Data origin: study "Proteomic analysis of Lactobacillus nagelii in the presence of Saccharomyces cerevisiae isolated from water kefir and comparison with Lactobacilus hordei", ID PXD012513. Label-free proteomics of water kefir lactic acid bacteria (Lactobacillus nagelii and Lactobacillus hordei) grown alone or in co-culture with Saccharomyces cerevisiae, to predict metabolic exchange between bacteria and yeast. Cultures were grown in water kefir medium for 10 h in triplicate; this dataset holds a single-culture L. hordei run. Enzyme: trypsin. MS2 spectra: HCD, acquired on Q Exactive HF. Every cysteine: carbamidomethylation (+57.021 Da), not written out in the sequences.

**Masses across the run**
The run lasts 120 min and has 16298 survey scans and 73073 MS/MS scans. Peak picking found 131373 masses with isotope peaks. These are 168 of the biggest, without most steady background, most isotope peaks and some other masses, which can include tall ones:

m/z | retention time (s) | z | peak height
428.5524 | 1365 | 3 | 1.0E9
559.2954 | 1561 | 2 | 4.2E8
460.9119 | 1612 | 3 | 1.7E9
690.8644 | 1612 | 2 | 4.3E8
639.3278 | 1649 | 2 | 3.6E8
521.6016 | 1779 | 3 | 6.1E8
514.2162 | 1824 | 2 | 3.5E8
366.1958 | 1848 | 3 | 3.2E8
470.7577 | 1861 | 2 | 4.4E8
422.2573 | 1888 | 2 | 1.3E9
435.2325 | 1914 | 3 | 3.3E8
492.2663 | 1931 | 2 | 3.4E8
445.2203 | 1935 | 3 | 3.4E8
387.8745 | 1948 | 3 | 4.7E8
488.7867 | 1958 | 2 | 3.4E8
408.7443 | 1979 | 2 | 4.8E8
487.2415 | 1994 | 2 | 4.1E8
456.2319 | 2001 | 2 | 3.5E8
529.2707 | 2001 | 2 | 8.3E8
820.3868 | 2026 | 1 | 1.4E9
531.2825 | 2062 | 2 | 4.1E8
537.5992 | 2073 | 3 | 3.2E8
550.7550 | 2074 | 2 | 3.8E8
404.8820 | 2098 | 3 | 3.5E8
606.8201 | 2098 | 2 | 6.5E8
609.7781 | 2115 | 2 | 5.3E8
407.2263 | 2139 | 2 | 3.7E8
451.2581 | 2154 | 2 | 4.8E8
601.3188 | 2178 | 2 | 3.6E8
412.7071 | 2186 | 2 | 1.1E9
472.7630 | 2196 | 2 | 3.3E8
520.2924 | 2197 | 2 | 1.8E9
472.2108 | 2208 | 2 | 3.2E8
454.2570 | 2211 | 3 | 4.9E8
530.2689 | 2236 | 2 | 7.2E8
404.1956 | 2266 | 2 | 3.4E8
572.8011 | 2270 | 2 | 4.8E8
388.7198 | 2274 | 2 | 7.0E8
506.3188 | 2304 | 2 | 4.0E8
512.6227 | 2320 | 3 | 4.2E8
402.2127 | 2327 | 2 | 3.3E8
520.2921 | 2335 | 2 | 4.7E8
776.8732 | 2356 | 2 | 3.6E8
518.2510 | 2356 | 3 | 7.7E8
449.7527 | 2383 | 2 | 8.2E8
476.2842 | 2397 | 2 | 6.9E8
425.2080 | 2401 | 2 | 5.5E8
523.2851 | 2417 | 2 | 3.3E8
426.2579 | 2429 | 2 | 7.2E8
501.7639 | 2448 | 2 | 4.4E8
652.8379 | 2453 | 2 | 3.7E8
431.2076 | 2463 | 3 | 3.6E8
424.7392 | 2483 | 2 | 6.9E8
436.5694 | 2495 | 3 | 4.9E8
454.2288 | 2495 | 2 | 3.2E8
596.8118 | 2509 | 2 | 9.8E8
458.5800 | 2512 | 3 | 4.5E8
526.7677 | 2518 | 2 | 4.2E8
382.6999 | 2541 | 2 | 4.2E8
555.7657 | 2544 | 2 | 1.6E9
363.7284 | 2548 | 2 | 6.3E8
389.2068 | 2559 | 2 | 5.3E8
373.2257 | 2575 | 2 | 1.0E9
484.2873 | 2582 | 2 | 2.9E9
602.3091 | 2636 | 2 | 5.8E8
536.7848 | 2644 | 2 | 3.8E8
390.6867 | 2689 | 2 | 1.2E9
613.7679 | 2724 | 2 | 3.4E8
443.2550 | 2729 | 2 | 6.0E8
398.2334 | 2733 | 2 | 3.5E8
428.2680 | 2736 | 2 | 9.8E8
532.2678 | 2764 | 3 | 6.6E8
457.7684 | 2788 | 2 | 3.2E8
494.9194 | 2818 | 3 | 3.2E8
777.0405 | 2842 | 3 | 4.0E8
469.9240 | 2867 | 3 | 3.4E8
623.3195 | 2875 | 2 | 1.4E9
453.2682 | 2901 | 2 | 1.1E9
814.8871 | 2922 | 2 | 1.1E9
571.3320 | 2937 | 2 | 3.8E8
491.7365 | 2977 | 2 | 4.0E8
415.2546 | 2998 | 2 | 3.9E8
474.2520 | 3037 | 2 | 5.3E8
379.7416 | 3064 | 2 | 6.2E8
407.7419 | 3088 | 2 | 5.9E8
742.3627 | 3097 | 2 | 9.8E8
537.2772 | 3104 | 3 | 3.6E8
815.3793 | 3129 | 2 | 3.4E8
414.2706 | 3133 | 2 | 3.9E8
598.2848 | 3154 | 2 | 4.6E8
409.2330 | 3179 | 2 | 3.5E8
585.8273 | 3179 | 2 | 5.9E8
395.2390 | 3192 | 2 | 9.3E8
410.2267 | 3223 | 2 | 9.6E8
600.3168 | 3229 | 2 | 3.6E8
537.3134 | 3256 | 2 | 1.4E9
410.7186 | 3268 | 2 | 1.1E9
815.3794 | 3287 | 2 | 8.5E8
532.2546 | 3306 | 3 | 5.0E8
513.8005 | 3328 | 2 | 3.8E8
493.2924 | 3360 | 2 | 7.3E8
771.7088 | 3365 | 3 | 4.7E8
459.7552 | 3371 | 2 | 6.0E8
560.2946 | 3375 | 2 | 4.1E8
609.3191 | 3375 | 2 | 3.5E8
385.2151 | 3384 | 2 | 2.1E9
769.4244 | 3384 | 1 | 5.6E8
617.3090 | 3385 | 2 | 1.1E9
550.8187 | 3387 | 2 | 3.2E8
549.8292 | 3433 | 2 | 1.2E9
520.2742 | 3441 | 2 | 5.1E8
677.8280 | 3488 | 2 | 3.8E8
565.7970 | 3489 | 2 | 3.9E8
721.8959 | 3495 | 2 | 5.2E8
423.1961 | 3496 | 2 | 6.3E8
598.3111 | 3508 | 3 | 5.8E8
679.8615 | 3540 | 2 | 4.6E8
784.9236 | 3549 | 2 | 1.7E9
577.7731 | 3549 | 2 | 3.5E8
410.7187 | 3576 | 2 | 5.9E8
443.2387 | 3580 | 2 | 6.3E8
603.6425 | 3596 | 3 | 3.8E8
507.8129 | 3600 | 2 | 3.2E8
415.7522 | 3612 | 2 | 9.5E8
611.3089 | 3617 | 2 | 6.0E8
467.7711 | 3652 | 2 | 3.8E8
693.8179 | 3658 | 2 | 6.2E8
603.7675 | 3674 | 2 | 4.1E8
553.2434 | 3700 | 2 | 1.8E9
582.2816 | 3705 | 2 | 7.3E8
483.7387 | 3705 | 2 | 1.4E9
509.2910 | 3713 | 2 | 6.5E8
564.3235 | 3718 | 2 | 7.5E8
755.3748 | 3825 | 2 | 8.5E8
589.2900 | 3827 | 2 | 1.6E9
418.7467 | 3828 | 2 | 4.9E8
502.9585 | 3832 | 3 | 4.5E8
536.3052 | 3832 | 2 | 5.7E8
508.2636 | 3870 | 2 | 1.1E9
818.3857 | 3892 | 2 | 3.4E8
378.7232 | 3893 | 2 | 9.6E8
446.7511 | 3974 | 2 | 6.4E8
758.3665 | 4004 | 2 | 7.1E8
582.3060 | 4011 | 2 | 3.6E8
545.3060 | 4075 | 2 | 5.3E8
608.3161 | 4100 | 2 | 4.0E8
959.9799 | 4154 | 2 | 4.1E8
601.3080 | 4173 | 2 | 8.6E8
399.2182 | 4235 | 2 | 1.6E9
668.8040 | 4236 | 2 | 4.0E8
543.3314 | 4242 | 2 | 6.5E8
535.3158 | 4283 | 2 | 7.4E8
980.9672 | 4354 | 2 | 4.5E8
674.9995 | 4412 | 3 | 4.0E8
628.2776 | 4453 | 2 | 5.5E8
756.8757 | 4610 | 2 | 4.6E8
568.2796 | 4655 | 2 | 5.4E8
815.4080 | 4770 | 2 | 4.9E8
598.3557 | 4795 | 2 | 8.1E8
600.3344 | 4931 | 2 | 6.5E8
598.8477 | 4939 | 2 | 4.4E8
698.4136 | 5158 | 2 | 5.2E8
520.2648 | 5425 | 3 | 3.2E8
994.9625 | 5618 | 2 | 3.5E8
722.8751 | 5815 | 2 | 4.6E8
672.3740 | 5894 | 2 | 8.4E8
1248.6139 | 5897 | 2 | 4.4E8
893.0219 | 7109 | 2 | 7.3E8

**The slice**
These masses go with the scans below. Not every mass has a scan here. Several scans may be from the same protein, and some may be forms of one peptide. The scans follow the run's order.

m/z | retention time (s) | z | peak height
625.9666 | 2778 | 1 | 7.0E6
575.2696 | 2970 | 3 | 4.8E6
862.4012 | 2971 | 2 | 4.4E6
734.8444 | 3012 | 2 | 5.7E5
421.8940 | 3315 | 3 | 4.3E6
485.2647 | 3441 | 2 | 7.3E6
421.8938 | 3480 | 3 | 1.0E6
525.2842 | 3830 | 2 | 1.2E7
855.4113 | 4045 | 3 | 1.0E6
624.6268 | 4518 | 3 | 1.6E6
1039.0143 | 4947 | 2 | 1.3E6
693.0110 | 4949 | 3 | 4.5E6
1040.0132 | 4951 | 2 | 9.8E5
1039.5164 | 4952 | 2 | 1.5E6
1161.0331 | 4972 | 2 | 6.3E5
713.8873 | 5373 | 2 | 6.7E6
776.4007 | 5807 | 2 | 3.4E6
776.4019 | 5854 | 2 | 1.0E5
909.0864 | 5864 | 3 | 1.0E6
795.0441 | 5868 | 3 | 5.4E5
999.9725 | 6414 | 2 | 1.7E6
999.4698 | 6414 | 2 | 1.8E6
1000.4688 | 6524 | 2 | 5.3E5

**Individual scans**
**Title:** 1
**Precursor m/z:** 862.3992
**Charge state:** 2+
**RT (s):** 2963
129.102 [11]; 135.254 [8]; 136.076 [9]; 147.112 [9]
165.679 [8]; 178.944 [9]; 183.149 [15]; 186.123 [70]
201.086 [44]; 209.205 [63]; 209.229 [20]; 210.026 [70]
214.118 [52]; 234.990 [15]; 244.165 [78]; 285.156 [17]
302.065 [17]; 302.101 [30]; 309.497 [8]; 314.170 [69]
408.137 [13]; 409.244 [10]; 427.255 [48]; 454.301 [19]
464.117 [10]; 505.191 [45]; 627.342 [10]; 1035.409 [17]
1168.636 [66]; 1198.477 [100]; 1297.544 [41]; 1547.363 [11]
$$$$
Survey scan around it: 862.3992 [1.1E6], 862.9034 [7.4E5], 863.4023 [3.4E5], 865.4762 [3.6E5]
Interpretation: EALLVYSSCHSNSEK (prob. 90%)
Source protein: Carbohydrate kinase PfkB domain-containing protein (BSQ49_12375, A0A3Q8CAV6, Liquorilactobacillus hordei)
Annotated peaks:
129.102: y1-H2O
136.076: Y immonium
147.112: y1
201.086: b2
314.170: b3
409.244: b4-H2O
427.255: b4
1035.409: y9
1198.477: y10
1297.544: y11

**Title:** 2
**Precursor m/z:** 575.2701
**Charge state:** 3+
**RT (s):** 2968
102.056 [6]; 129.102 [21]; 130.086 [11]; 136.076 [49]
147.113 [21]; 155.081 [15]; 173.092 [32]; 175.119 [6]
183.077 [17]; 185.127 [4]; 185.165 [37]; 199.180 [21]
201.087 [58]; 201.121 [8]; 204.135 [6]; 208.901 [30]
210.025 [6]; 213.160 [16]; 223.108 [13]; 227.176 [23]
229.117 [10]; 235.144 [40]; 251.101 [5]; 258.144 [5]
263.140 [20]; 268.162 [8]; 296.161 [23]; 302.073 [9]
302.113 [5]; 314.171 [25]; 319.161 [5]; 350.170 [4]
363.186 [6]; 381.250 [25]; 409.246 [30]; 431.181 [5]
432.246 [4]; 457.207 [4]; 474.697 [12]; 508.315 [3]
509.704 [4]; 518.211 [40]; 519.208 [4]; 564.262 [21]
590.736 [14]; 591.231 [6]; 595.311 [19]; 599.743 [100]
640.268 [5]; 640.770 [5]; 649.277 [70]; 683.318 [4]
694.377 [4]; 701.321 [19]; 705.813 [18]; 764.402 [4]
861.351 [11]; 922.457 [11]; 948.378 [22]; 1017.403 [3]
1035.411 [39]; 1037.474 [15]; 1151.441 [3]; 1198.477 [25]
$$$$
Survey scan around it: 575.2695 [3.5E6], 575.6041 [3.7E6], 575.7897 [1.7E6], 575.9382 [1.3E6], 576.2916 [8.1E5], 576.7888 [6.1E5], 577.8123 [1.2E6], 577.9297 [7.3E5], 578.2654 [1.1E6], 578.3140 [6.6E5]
The same neutral mass as scan 1, in a different charge state and at about the same time. Recurring here: that scan's b2, b3, y1, y9 and y10.
Interpretation: EALLVYSSCHSNSEK (prob. 99%)
Source protein: Carbohydrate kinase PfkB domain-containing protein (BSQ49_12375, A0A3Q8CAV6, Liquorilactobacillus hordei)
Annotated peaks:
102.056: a1
129.102: y1-H2O
130.086: y1-NH3
136.076: Y immonium
147.113: y1
173.092: a2
183.077: b2-H2O
185.127: int. AL
185.165: int. LV-CO
199.180: int. LL-CO
201.087: b2
213.160: int. LV
223.108: int. YS-CO
227.176: int. LL
235.144: int. VY-CO
251.101: int. YS
258.144: y2-H2O
263.140: int. VY
296.161: b3-H2O
314.171: b3
350.170: int. VYS
363.186: y3
409.246: b4-H2O
431.181: y7++
474.697: y8++
508.315: b5-H2O
518.211: y9++
564.262: y5
590.736: y10-H2O++
591.231: y10-NH3++
599.743: y10++
640.268: y11-H2O++
640.770: y11-NH3++
649.277: y11++
701.321: y6
705.813: y12++
861.351: y7
948.378: y8
1017.403: y9-H2O
1035.411: y9
1198.477: y10

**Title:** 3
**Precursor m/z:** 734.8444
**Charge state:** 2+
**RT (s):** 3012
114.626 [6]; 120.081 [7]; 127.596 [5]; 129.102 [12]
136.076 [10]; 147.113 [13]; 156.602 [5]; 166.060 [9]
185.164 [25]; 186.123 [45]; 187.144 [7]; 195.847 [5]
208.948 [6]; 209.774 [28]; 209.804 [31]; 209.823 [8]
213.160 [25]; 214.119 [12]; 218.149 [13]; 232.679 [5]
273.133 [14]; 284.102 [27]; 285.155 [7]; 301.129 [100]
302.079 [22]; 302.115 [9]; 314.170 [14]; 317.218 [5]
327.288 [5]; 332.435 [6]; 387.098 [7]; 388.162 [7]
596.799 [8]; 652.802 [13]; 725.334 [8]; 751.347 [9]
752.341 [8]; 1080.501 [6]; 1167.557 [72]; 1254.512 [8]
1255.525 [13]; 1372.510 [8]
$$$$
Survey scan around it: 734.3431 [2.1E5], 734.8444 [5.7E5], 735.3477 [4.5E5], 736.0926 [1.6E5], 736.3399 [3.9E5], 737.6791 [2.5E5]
Interpretation: YHSDEYLENVAK picked at isotope +1 (prob. 99%)
Source protein: Carbohydrate kinase PfkB domain-containing protein (BSQ49_12375, A0A3Q8CAV6, Liquorilactobacillus hordei)
Annotated peaks:
129.102: y1-H2O
136.076: Y immonium
147.113: y1
218.149: y2
273.133: a2
285.155: int. NVA
301.129: b2
317.218: y3
388.162: b3
652.802: y11++
725.334: prec-H2O++
1080.501: y9
1167.557: y10

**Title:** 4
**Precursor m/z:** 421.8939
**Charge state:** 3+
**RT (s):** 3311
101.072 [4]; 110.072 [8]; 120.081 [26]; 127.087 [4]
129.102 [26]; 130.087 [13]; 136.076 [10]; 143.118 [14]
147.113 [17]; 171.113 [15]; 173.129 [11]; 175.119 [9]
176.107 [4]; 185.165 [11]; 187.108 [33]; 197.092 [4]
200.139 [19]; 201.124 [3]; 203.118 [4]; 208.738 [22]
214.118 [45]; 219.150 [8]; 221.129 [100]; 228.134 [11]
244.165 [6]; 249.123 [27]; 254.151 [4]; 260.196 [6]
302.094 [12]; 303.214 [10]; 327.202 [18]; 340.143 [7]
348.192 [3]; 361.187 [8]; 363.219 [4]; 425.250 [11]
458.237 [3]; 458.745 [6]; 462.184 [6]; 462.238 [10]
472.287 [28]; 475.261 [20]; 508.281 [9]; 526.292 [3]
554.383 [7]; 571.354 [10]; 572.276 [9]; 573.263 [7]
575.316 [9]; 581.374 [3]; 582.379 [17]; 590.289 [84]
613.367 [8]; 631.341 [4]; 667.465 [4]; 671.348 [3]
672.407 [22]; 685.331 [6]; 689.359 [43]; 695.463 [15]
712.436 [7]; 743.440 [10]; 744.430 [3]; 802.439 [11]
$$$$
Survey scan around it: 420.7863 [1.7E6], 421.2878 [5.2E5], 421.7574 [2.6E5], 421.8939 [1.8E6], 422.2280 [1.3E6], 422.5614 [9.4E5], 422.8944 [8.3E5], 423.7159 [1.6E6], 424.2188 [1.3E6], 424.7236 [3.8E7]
Interpretation: TFVNIVN(deam)GDRK (prob. 99%)
Source protein: Carbohydrate kinase PfkB domain-containing protein (BSQ49_12375, A0A3Q8CAV6, Liquorilactobacillus hordei)
Annotated peaks:
120.081: F immonium
129.102: y1-H2O
130.087: y1-NH3
147.113: y1
200.139: int. NI-CO
214.118: int. VN
221.129: a2
228.134: int. NI
249.123: b2
303.214: y2
327.202: int. VNI
348.192: b3
361.187: int. FVN
458.237: y4-NH3
458.745: y8++
462.238: b4
475.261: y4
508.281: y9++
572.276: y5-H2O
573.263: y5-NH3
575.316: b5
590.289: y5
671.348: y6-H2O
689.359: y6
802.439: y7

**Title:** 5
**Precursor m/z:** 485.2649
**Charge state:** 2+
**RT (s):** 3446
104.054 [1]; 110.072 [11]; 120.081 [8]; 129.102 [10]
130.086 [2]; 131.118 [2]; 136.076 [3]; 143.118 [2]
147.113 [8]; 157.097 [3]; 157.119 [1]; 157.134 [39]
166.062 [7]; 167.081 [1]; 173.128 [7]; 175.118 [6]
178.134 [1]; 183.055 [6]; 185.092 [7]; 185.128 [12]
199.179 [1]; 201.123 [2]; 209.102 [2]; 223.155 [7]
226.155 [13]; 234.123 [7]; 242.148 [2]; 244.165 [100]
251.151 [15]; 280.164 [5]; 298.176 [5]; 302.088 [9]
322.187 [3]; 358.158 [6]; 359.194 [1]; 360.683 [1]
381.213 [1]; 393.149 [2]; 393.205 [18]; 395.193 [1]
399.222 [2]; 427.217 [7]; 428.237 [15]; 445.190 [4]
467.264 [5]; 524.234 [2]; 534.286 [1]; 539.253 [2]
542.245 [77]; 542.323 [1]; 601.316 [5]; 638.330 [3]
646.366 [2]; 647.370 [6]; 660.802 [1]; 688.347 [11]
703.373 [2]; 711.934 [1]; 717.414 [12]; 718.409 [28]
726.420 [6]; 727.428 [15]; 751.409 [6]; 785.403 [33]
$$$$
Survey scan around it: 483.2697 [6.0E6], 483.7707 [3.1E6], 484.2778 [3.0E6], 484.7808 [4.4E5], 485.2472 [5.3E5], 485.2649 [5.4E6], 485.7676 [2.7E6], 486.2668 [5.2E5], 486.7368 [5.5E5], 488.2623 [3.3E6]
Interpretation: ALPSLEDPK (prob. 99%)
Source protein: Carbohydrate kinase PfkB domain-containing protein (BSQ49_12375, A0A3Q8CAV6, Liquorilactobacillus hordei)
Annotated peaks:
129.102: y1-H2O
130.086: y1-NH3
147.113: y1
157.134: a2
185.128: b2
226.155: y2-H2O
244.165: y2
280.164: int. LPS-H2O
298.176: int. LPS
358.158: int. LED
359.194: y3
393.205: y7++
427.217: int. PSLE
445.190: int. SLED
542.245: int. PSLED
601.316: y5
688.347: y6
785.403: y7

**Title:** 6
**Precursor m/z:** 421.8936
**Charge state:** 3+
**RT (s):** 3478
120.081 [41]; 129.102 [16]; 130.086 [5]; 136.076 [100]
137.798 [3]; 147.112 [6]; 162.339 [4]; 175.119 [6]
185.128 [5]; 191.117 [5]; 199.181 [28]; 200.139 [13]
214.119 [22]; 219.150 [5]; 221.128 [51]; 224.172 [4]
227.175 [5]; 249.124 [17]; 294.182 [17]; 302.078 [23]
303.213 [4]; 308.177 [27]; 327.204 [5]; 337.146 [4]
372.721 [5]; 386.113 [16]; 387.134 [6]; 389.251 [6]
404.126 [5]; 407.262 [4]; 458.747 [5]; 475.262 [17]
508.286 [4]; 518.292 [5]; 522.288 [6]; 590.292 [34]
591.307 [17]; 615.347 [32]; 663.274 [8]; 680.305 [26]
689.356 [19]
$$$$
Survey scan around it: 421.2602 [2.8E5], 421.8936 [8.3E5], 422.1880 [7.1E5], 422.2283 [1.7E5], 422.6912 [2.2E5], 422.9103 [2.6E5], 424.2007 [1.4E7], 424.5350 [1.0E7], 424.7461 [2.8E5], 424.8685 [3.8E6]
Same precursor as scan 4, but 3 min later. Shared peaks include that scan's b2, y1, y2, y4, y5, y6, y8++ and y9++.
Interpretation: TFVNIVN(deam)GDRK (prob. 99%)
Source protein: Carbohydrate kinase PfkB domain-containing protein (BSQ49_12375, A0A3Q8CAV6, Liquorilactobacillus hordei)
Annotated peaks:
120.081: F immonium
129.102: y1-H2O
130.086: y1-NH3
147.112: y1
221.128: a2
249.124: b2
303.213: y2
327.204: int. VNI
458.747: y8++
475.262: y4
508.286: y9++
590.292: y5
689.356: y6

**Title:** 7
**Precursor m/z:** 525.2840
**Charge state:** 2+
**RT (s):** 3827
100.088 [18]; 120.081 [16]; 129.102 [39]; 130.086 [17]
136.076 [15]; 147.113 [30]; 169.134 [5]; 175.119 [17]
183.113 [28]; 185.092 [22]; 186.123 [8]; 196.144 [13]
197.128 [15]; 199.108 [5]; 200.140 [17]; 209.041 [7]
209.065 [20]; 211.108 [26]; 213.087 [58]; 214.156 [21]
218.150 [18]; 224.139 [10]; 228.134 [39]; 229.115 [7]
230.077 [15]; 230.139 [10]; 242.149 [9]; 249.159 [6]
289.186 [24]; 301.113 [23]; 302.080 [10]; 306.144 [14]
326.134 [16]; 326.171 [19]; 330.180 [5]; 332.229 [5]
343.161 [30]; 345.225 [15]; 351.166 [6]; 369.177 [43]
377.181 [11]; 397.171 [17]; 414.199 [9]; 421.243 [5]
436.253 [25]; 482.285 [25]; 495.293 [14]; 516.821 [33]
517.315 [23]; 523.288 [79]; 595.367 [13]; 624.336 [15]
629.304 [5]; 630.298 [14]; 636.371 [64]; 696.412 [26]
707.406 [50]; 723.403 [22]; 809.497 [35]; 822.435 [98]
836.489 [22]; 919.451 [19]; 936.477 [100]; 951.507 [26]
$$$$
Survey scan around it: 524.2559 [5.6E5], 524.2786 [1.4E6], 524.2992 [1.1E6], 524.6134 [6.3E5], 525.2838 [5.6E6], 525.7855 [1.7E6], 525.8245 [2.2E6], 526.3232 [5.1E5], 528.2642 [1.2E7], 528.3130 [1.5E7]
Interpretation: INDALSFAAK (prob. 99%)
Source protein: Carbohydrate kinase PfkB domain-containing protein (BSQ49_12375, A0A3Q8CAV6, Liquorilactobacillus hordei)
Annotated peaks:
120.081: F immonium
129.102: y1-H2O
130.086: y1-NH3
147.113: y1
200.140: a2
211.108: b2-NH3
218.150: y2
228.134: b2
230.077: int. ND
289.186: y3
301.113: int. NDA
306.144: int. SFA
326.134: b3-NH3
343.161: b3
377.181: int. SFAA
397.171: b4-NH3
414.199: b4
436.253: y4
523.288: y5
636.371: y6
707.406: y7
822.435: y8
919.451: y9-NH3
936.477: y9
Further peaks fit a co-eluting peptide: QLLTLHGIR [z=2] - y1 175.119, b2 242.149, y3 345.225, y4 482.285, y5 595.367, y6 696.412, y7 809.497

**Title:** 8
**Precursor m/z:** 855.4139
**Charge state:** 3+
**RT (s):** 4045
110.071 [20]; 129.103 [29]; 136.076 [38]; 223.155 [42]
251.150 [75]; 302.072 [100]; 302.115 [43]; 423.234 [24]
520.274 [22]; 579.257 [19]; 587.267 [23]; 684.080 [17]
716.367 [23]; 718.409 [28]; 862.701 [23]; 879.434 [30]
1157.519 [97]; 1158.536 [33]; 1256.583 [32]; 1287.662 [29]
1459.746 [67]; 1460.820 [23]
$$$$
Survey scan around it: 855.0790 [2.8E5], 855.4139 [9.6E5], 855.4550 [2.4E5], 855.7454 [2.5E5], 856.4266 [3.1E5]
Interpretation: VKEYVVGM(ox)GDNVVDYYNNQNVK picked at isotope +1 (prob. 85%) or something else (prob. 15%)
Source protein: Carbohydrate kinase PfkB domain-containing protein (BSQ49_12375, A0A3Q8CAV6, Liquorilactobacillus hordei)
Annotated peaks:
129.103: y1-H2O
136.076: Y immonium
520.274: b4
579.257: y9++
716.367: y6
718.409: b6
879.434: y7
1157.519: y9
1256.583: y10

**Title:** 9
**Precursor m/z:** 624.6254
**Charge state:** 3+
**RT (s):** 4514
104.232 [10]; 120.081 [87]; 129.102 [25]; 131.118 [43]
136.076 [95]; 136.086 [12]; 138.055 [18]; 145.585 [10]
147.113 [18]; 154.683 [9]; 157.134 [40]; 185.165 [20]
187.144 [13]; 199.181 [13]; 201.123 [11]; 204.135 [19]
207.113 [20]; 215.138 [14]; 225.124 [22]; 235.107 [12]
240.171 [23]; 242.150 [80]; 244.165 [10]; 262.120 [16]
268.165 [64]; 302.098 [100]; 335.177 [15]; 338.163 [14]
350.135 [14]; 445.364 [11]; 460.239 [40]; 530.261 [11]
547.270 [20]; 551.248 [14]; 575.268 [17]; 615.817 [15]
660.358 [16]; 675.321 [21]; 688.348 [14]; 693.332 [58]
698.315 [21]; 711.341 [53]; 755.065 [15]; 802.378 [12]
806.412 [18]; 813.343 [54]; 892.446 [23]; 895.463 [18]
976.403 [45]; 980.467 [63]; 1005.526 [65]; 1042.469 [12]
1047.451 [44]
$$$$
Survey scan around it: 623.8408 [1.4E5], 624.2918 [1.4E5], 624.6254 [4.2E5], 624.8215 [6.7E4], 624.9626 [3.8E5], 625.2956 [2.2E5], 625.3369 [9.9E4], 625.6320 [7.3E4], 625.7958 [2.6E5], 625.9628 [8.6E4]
Interpretation: LHTNGSTIAYDFSEMGK picked at isotope +1 (prob. 99%)
Source protein: Carbohydrate kinase PfkB domain-containing protein (BSQ49_12375, A0A3Q8CAV6, Liquorilactobacillus hordei)
Annotated peaks:
120.081: F immonium
129.102: y1-H2O
136.076: Y immonium
147.113: y1
204.135: y2
335.177: y3
350.135: int. AYD
551.248: y5
693.332: b7-H2O
698.315: y6
711.341: b7
806.412: b8-H2O
813.343: y7
895.463: b9
976.403: y8
1047.451: y9

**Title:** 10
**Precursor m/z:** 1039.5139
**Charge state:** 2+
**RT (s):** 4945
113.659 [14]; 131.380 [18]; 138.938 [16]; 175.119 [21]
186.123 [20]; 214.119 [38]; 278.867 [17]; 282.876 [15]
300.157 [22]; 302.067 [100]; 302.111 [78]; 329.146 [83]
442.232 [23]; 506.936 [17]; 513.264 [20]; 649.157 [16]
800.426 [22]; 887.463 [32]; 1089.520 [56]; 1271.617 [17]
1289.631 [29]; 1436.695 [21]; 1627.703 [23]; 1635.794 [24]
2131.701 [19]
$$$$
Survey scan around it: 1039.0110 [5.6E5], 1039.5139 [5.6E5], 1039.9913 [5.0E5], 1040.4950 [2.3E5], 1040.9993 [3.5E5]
Interpretation: NVDIAQFSLSDSPVGDKER picked at isotope +1 (prob. 99%)
Source protein: Carbohydrate kinase PfkB domain-containing protein (BSQ49_12375, A0A3Q8CAV6, Liquorilactobacillus hordei)
Annotated peaks:
175.119: y1
186.123: a2
214.119: b2
300.157: int. DIA
329.146: b3
442.232: b4
513.264: b5
800.426: y7
887.463: y8
1089.520: y10
1271.617: y12-H2O
1289.631: y12
1436.695: y13
1635.794: y15

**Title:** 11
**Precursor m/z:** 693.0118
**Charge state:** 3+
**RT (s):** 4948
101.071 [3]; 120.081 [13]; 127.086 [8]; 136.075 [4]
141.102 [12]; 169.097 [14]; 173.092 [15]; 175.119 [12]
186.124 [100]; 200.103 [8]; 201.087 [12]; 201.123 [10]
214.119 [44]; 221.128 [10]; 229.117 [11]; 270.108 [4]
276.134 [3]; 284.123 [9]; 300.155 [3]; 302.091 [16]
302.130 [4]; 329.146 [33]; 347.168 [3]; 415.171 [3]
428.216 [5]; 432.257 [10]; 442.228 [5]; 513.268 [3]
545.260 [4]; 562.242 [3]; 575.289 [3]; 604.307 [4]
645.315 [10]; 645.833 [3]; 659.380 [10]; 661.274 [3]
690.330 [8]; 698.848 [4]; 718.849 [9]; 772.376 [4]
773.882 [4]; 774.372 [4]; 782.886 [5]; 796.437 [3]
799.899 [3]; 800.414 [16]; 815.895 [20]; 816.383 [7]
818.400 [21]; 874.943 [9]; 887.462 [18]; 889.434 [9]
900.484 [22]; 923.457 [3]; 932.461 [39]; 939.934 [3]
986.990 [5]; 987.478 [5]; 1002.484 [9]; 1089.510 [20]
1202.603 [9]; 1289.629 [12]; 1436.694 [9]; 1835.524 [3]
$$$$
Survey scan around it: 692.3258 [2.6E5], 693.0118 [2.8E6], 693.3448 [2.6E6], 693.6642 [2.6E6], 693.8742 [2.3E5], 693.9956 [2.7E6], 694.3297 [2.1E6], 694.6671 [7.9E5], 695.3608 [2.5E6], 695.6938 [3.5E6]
Interpretation: NVDIAQFSLSDSPVGDKER (prob. 99%)
Source protein: Carbohydrate kinase PfkB domain-containing protein (BSQ49_12375, A0A3Q8CAV6, Liquorilactobacillus hordei)
Annotated peaks:
101.071: Q immonium
120.081: F immonium
175.119: y1
186.124: a2
200.103: int. AQ
201.123: int. SL
214.119: b2
229.117: int. DI
276.134: int. QF
300.155: int. DIA
329.146: b3
428.216: int. DIAQ
432.257: y3
442.228: b4
513.268: b5
545.260: y10++
604.307: y5
645.315: y12++
718.849: y13++
773.882: y14-H2O++
774.372: y14-NH3++
782.886: y14++
800.414: y7
818.400: y15++
874.943: y16++
887.462: y8
923.457: y17-H2O++
932.461: y17++
1002.484: y9
1089.510: y10
1202.603: y11
1289.629: y12
1436.694: y13

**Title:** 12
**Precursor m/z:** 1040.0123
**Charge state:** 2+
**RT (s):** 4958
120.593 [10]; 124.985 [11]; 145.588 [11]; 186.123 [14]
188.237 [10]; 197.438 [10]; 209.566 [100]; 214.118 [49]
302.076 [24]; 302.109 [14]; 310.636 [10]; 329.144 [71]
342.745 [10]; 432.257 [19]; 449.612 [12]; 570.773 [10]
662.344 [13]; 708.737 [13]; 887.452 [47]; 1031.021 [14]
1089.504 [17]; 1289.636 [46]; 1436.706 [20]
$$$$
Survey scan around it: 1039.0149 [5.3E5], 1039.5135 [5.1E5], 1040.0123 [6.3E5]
Interpretation: NVDIAQFSLSDSPVGDKER picked at isotope +2 (prob. 85%) or something else (prob. 15%)
Source protein: Carbohydrate kinase PfkB domain-containing protein (BSQ49_12375, A0A3Q8CAV6, Liquorilactobacillus hordei)
Annotated peaks:
186.123: a2
214.118: b2
329.144: b3
432.257: y3
887.452: y8
1089.504: y10
1289.636: y12
1436.706: y13

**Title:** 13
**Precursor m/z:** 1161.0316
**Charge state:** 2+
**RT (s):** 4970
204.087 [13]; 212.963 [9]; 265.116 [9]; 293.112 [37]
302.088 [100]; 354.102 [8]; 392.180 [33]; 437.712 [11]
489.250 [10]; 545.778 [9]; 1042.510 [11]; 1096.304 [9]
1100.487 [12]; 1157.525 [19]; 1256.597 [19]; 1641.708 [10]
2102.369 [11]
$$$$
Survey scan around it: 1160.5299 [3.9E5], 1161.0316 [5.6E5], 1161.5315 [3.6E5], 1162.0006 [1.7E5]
Interpretation: EYVVGMGDNVVDYYNNQNVK picked at isotope +1 (prob. 90%)
Source protein: Carbohydrate kinase PfkB domain-containing protein (BSQ49_12375, A0A3Q8CAV6, Liquorilactobacillus hordei)
Annotated peaks:
265.116: a2
293.112: b2
392.180: b3
1042.510: y8
1157.525: y9
1256.597: y10

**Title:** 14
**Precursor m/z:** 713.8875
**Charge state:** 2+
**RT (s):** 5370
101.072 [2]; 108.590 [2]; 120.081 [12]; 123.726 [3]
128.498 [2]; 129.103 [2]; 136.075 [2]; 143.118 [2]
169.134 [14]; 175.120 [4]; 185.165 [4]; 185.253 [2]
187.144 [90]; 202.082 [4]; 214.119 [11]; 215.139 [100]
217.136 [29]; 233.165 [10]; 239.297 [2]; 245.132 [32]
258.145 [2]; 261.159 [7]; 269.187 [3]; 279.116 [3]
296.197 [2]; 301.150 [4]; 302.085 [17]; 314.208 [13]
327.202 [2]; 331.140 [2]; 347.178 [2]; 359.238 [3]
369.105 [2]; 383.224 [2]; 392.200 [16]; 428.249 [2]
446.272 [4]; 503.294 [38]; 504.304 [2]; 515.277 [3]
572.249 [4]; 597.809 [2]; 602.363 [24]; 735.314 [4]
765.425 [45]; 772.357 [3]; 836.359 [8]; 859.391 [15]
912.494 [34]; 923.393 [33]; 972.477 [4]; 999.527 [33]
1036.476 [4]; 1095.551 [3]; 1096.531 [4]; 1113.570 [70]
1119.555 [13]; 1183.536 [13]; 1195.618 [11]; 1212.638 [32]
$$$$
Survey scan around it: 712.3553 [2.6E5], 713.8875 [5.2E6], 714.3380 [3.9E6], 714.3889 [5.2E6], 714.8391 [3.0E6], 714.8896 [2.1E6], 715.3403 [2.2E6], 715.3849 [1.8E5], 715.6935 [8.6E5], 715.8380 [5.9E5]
Interpretation: TLVNSFYVGSLAR (prob. 99%)
Source protein: Carbohydrate kinase PfkB domain-containing protein (BSQ49_12375, A0A3Q8CAV6, Liquorilactobacillus hordei)
Annotated peaks:
120.081: F immonium
136.075: Y immonium
175.120: y1
187.144: a2
202.082: int. NS
214.119: int. VN
215.139: b2
258.145: int. GSL
296.197: b3-H2O
301.150: int. VNS
314.208: b3
327.202: int. LVN
359.238: y3
428.249: b4
446.272: y4
503.294: y5
515.277: b5
602.363: y6
765.425: y7
912.494: y8
999.527: y9
1095.551: y10-H2O
1113.570: y10
1195.618: y11-NH3
1212.638: y11

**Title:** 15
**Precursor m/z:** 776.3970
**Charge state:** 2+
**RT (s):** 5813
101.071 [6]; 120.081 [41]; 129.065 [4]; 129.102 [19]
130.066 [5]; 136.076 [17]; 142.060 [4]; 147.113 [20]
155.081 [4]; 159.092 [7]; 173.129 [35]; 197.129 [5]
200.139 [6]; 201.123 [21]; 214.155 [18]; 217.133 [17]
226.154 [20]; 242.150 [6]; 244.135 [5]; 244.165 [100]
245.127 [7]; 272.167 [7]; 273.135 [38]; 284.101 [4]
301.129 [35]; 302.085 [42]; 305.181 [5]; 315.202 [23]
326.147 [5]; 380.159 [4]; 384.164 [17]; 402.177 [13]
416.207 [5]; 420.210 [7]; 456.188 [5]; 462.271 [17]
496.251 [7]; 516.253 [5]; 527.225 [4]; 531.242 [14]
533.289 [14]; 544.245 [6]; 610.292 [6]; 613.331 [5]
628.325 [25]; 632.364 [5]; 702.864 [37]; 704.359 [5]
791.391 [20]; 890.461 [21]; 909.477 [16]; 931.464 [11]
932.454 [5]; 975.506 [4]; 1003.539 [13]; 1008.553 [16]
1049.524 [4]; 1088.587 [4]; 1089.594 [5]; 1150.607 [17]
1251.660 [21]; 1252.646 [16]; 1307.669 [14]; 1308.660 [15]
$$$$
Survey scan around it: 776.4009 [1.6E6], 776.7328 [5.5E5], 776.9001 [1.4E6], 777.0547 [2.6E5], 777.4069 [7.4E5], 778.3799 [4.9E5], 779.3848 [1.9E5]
Interpretation: FPGGNAVNFSVFAPK (prob. 90%)
Source protein: Carbohydrate kinase PfkB domain-containing protein (BSQ49_12375, A0A3Q8CAV6, Liquorilactobacillus hordei)
Annotated peaks:
120.081: F immonium
129.102: y1-H2O
147.113: y1
217.133: a2
226.154: y2-H2O
244.165: y2
245.127: b2
315.202: y3
326.147: int. PGGN
456.188: b5-NH3
462.271: y4
496.251: int. PGGNAV
516.253: a6
527.225: b6-NH3
544.245: b6
702.864: y14++
909.477: y8
1008.553: y9
1307.669: y13

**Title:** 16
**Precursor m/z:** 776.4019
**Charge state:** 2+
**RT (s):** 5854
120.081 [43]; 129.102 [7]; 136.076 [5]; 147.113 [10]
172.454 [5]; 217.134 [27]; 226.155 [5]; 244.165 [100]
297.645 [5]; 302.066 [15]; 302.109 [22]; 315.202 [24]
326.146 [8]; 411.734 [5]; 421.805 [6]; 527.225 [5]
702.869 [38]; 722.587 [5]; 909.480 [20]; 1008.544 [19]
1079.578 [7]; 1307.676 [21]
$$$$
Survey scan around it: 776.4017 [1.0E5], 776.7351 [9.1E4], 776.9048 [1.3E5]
Same precursor as scan 15. Shared peaks include scan 15's y1, y2, y3, y8, y9, y13 and y14++.
Interpretation: FPGGNAVNFSVFAPK (prob. 99%)
Source protein: Carbohydrate kinase PfkB domain-containing protein (BSQ49_12375, A0A3Q8CAV6, Liquorilactobacillus hordei)
Annotated peaks:
120.081: F immonium
129.102: y1-H2O
147.113: y1
217.134: a2
226.155: y2-H2O
244.165: y2
315.202: y3
326.146: int. PGGN
527.225: b6-NH3
702.869: y14++
909.480: y8
1008.544: y9
1079.578: y10
1307.676: y13

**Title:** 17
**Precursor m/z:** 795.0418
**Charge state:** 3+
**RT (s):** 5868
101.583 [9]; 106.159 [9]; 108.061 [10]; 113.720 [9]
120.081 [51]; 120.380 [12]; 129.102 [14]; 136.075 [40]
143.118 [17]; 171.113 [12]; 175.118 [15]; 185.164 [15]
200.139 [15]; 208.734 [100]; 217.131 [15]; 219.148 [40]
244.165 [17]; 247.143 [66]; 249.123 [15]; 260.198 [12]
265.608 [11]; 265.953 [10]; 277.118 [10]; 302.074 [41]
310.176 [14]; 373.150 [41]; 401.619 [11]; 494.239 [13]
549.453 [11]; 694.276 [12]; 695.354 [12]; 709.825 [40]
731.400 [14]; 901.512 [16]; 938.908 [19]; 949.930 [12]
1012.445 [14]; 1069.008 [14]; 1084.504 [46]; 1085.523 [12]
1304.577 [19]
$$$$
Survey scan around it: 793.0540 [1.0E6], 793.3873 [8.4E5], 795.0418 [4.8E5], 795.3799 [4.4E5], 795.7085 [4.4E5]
Interpretation: FVLFTNGGEPPELFDCRNDR (prob. 90%)
Source protein: Carbohydrate kinase PfkB domain-containing protein (BSQ49_12375, A0A3Q8CAV6, Liquorilactobacillus hordei)
Annotated peaks:
120.081: F immonium
175.118: y1
219.148: a2
247.143: b2
709.825: y11++
938.908: y16++
1012.445: y17++

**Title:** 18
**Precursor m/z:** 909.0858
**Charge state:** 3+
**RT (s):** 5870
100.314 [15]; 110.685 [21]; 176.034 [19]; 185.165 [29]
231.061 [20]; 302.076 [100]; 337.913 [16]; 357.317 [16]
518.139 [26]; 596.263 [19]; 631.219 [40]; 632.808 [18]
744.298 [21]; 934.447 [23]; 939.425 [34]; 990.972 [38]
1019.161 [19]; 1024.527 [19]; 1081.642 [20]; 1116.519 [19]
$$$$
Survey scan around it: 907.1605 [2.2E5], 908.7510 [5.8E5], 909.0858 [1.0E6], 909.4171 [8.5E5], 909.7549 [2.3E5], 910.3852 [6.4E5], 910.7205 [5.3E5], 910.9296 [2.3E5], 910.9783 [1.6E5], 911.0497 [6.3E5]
Interpretation: DDDGDLILESLKQEDVNTQFCNR picked at isotope +1 (prob. 90%)
Source protein: Carbohydrate kinase PfkB domain-containing protein (BSQ49_12375, A0A3Q8CAV6, Liquorilactobacillus hordei)
Annotated peaks:
231.061: b2
518.139: b5
596.263: y4
631.219: b6
744.298: b7
934.447: y15++
939.425: y7
990.972: y16++

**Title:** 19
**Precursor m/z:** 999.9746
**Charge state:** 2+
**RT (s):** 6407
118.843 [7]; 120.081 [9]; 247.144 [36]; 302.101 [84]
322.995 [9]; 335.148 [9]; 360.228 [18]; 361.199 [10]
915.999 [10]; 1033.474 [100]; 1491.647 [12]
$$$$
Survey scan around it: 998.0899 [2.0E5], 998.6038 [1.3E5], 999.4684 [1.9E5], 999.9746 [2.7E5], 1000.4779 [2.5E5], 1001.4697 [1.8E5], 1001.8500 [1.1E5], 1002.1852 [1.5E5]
Interpretation: FVLFTNGGEPPELFDCR picked at isotope +1 (prob. 90%)
Source protein: Carbohydrate kinase PfkB domain-containing protein (BSQ49_12375, A0A3Q8CAV6, Liquorilactobacillus hordei)
Annotated peaks:
120.081: F immonium
247.144: b2
335.148: y2
360.228: b3
1033.474: y8
1491.647: y13

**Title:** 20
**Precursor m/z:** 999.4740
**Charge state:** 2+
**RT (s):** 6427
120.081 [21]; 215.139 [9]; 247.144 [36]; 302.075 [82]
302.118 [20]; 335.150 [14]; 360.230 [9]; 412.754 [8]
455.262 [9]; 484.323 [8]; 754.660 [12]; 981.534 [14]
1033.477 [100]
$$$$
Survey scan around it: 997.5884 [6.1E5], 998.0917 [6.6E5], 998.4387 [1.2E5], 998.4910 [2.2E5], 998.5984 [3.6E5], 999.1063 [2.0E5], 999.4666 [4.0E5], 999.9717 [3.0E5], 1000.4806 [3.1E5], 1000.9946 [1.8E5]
Interpretation: FVLFTNGGEPPELFDCR (prob. 90%)
Source protein: Carbohydrate kinase PfkB domain-containing protein (BSQ49_12375, A0A3Q8CAV6, Liquorilactobacillus hordei)
Annotated peaks:
120.081: F immonium
247.144: b2
335.150: y2
360.230: b3
1033.477: y8

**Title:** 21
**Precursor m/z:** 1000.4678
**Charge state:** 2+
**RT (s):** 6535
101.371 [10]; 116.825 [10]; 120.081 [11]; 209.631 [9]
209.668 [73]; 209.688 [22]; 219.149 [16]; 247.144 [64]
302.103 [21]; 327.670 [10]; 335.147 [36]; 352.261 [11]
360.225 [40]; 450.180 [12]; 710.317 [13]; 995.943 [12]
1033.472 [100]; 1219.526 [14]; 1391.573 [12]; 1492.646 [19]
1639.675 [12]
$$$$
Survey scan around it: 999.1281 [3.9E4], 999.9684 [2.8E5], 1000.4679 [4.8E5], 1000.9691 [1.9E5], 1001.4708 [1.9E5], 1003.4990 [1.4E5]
Interpretation: FVLFTN(deam)GGEPPELFDCR picked at isotope +1 (prob. 90%)
Source protein: Carbohydrate kinase PfkB domain-containing protein (BSQ49_12375, A0A3Q8CAV6, Liquorilactobacillus hordei)
Annotated peaks:
120.081: F immonium
219.149: a2
247.144: b2
335.147: y2
360.225: b3
450.180: y3
710.317: y5
1033.472: y8
1219.526: y10
1391.573: y12
1492.646: y13
1639.675: y14

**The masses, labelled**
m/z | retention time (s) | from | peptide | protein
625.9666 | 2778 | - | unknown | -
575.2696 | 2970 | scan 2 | EALLVYSSCHSNSEK | Carbohydrate kinase PfkB domain-containing protein (A0A3Q8CAV6)
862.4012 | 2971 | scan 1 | EALLVYSSCHSNSEK | Carbohydrate kinase PfkB domain-containing protein (A0A3Q8CAV6)
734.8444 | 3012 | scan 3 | YHSDEYLENVAK picked at isotope +1 | Carbohydrate kinase PfkB domain-containing protein (A0A3Q8CAV6)
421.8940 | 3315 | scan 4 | TFVNIVN(deam)GDRK | Carbohydrate kinase PfkB domain-containing protein (A0A3Q8CAV6)
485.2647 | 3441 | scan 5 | ALPSLEDPK | Carbohydrate kinase PfkB domain-containing protein (A0A3Q8CAV6)
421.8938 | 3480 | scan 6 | TFVNIVN(deam)GDRK | Carbohydrate kinase PfkB domain-containing protein (A0A3Q8CAV6)
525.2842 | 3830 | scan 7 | INDALSFAAK | Carbohydrate kinase PfkB domain-containing protein (A0A3Q8CAV6)
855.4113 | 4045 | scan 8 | VKEYVVGM(ox)GDNVVDYYNNQNVK picked at isotope +1 | Carbohydrate kinase PfkB domain-containing protein (A0A3Q8CAV6)
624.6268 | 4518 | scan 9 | LHTNGSTIAYDFSEMGK picked at isotope +1 | Carbohydrate kinase PfkB domain-containing protein (A0A3Q8CAV6)
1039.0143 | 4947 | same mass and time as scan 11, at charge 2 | NVDIAQFSLSDSPVGDKER | Carbohydrate kinase PfkB domain-containing protein (A0A3Q8CAV6)
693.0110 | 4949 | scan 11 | NVDIAQFSLSDSPVGDKER | Carbohydrate kinase PfkB domain-containing protein (A0A3Q8CAV6)
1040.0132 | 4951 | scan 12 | NVDIAQFSLSDSPVGDKER picked at isotope +2 | Carbohydrate kinase PfkB domain-containing protein (A0A3Q8CAV6)
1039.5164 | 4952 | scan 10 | NVDIAQFSLSDSPVGDKER picked at isotope +1 | Carbohydrate kinase PfkB domain-containing protein (A0A3Q8CAV6)
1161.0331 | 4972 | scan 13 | EYVVGMGDNVVDYYNNQNVK picked at isotope +1 | Carbohydrate kinase PfkB domain-containing protein (A0A3Q8CAV6)
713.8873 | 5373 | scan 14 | TLVNSFYVGSLAR | Carbohydrate kinase PfkB domain-containing protein (A0A3Q8CAV6)
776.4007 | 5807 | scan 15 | FPGGNAVNFSVFAPK | Carbohydrate kinase PfkB domain-containing protein (A0A3Q8CAV6)
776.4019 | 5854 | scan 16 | FPGGNAVNFSVFAPK | Carbohydrate kinase PfkB domain-containing protein (A0A3Q8CAV6)
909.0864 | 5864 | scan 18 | DDDGDLILESLKQEDVNTQFCNR picked at isotope +1 | Carbohydrate kinase PfkB domain-containing protein (A0A3Q8CAV6)
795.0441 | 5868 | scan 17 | FVLFTNGGEPPELFDCRNDR | Carbohydrate kinase PfkB domain-containing protein (A0A3Q8CAV6)
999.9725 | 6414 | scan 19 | FVLFTNGGEPPELFDCR picked at isotope +1 | Carbohydrate kinase PfkB domain-containing protein (A0A3Q8CAV6)
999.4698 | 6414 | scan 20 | FVLFTNGGEPPELFDCR | Carbohydrate kinase PfkB domain-containing protein (A0A3Q8CAV6)
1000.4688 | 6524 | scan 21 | FVLFTN(deam)GGEPPELFDCR picked at isotope +1 | Carbohydrate kinase PfkB domain-containing protein (A0A3Q8CAV6)

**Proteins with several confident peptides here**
- Scans 1, 2, 3, 4, 5, 6, 7, 8, 9, 10, 11, 12, 13, 14, 15, 16, 17, 18, 19, 20 and 21: 14 peptides of Carbohydrate kinase PfkB domain-containing protein (BSQ49_12375, A0A3Q8CAV6, Liquorilactobacillus hordei). These scans cover residues 2-74, 82-92, 102-110, 117-131, 136-183, 195-214 and 259-268 of its 287 residues.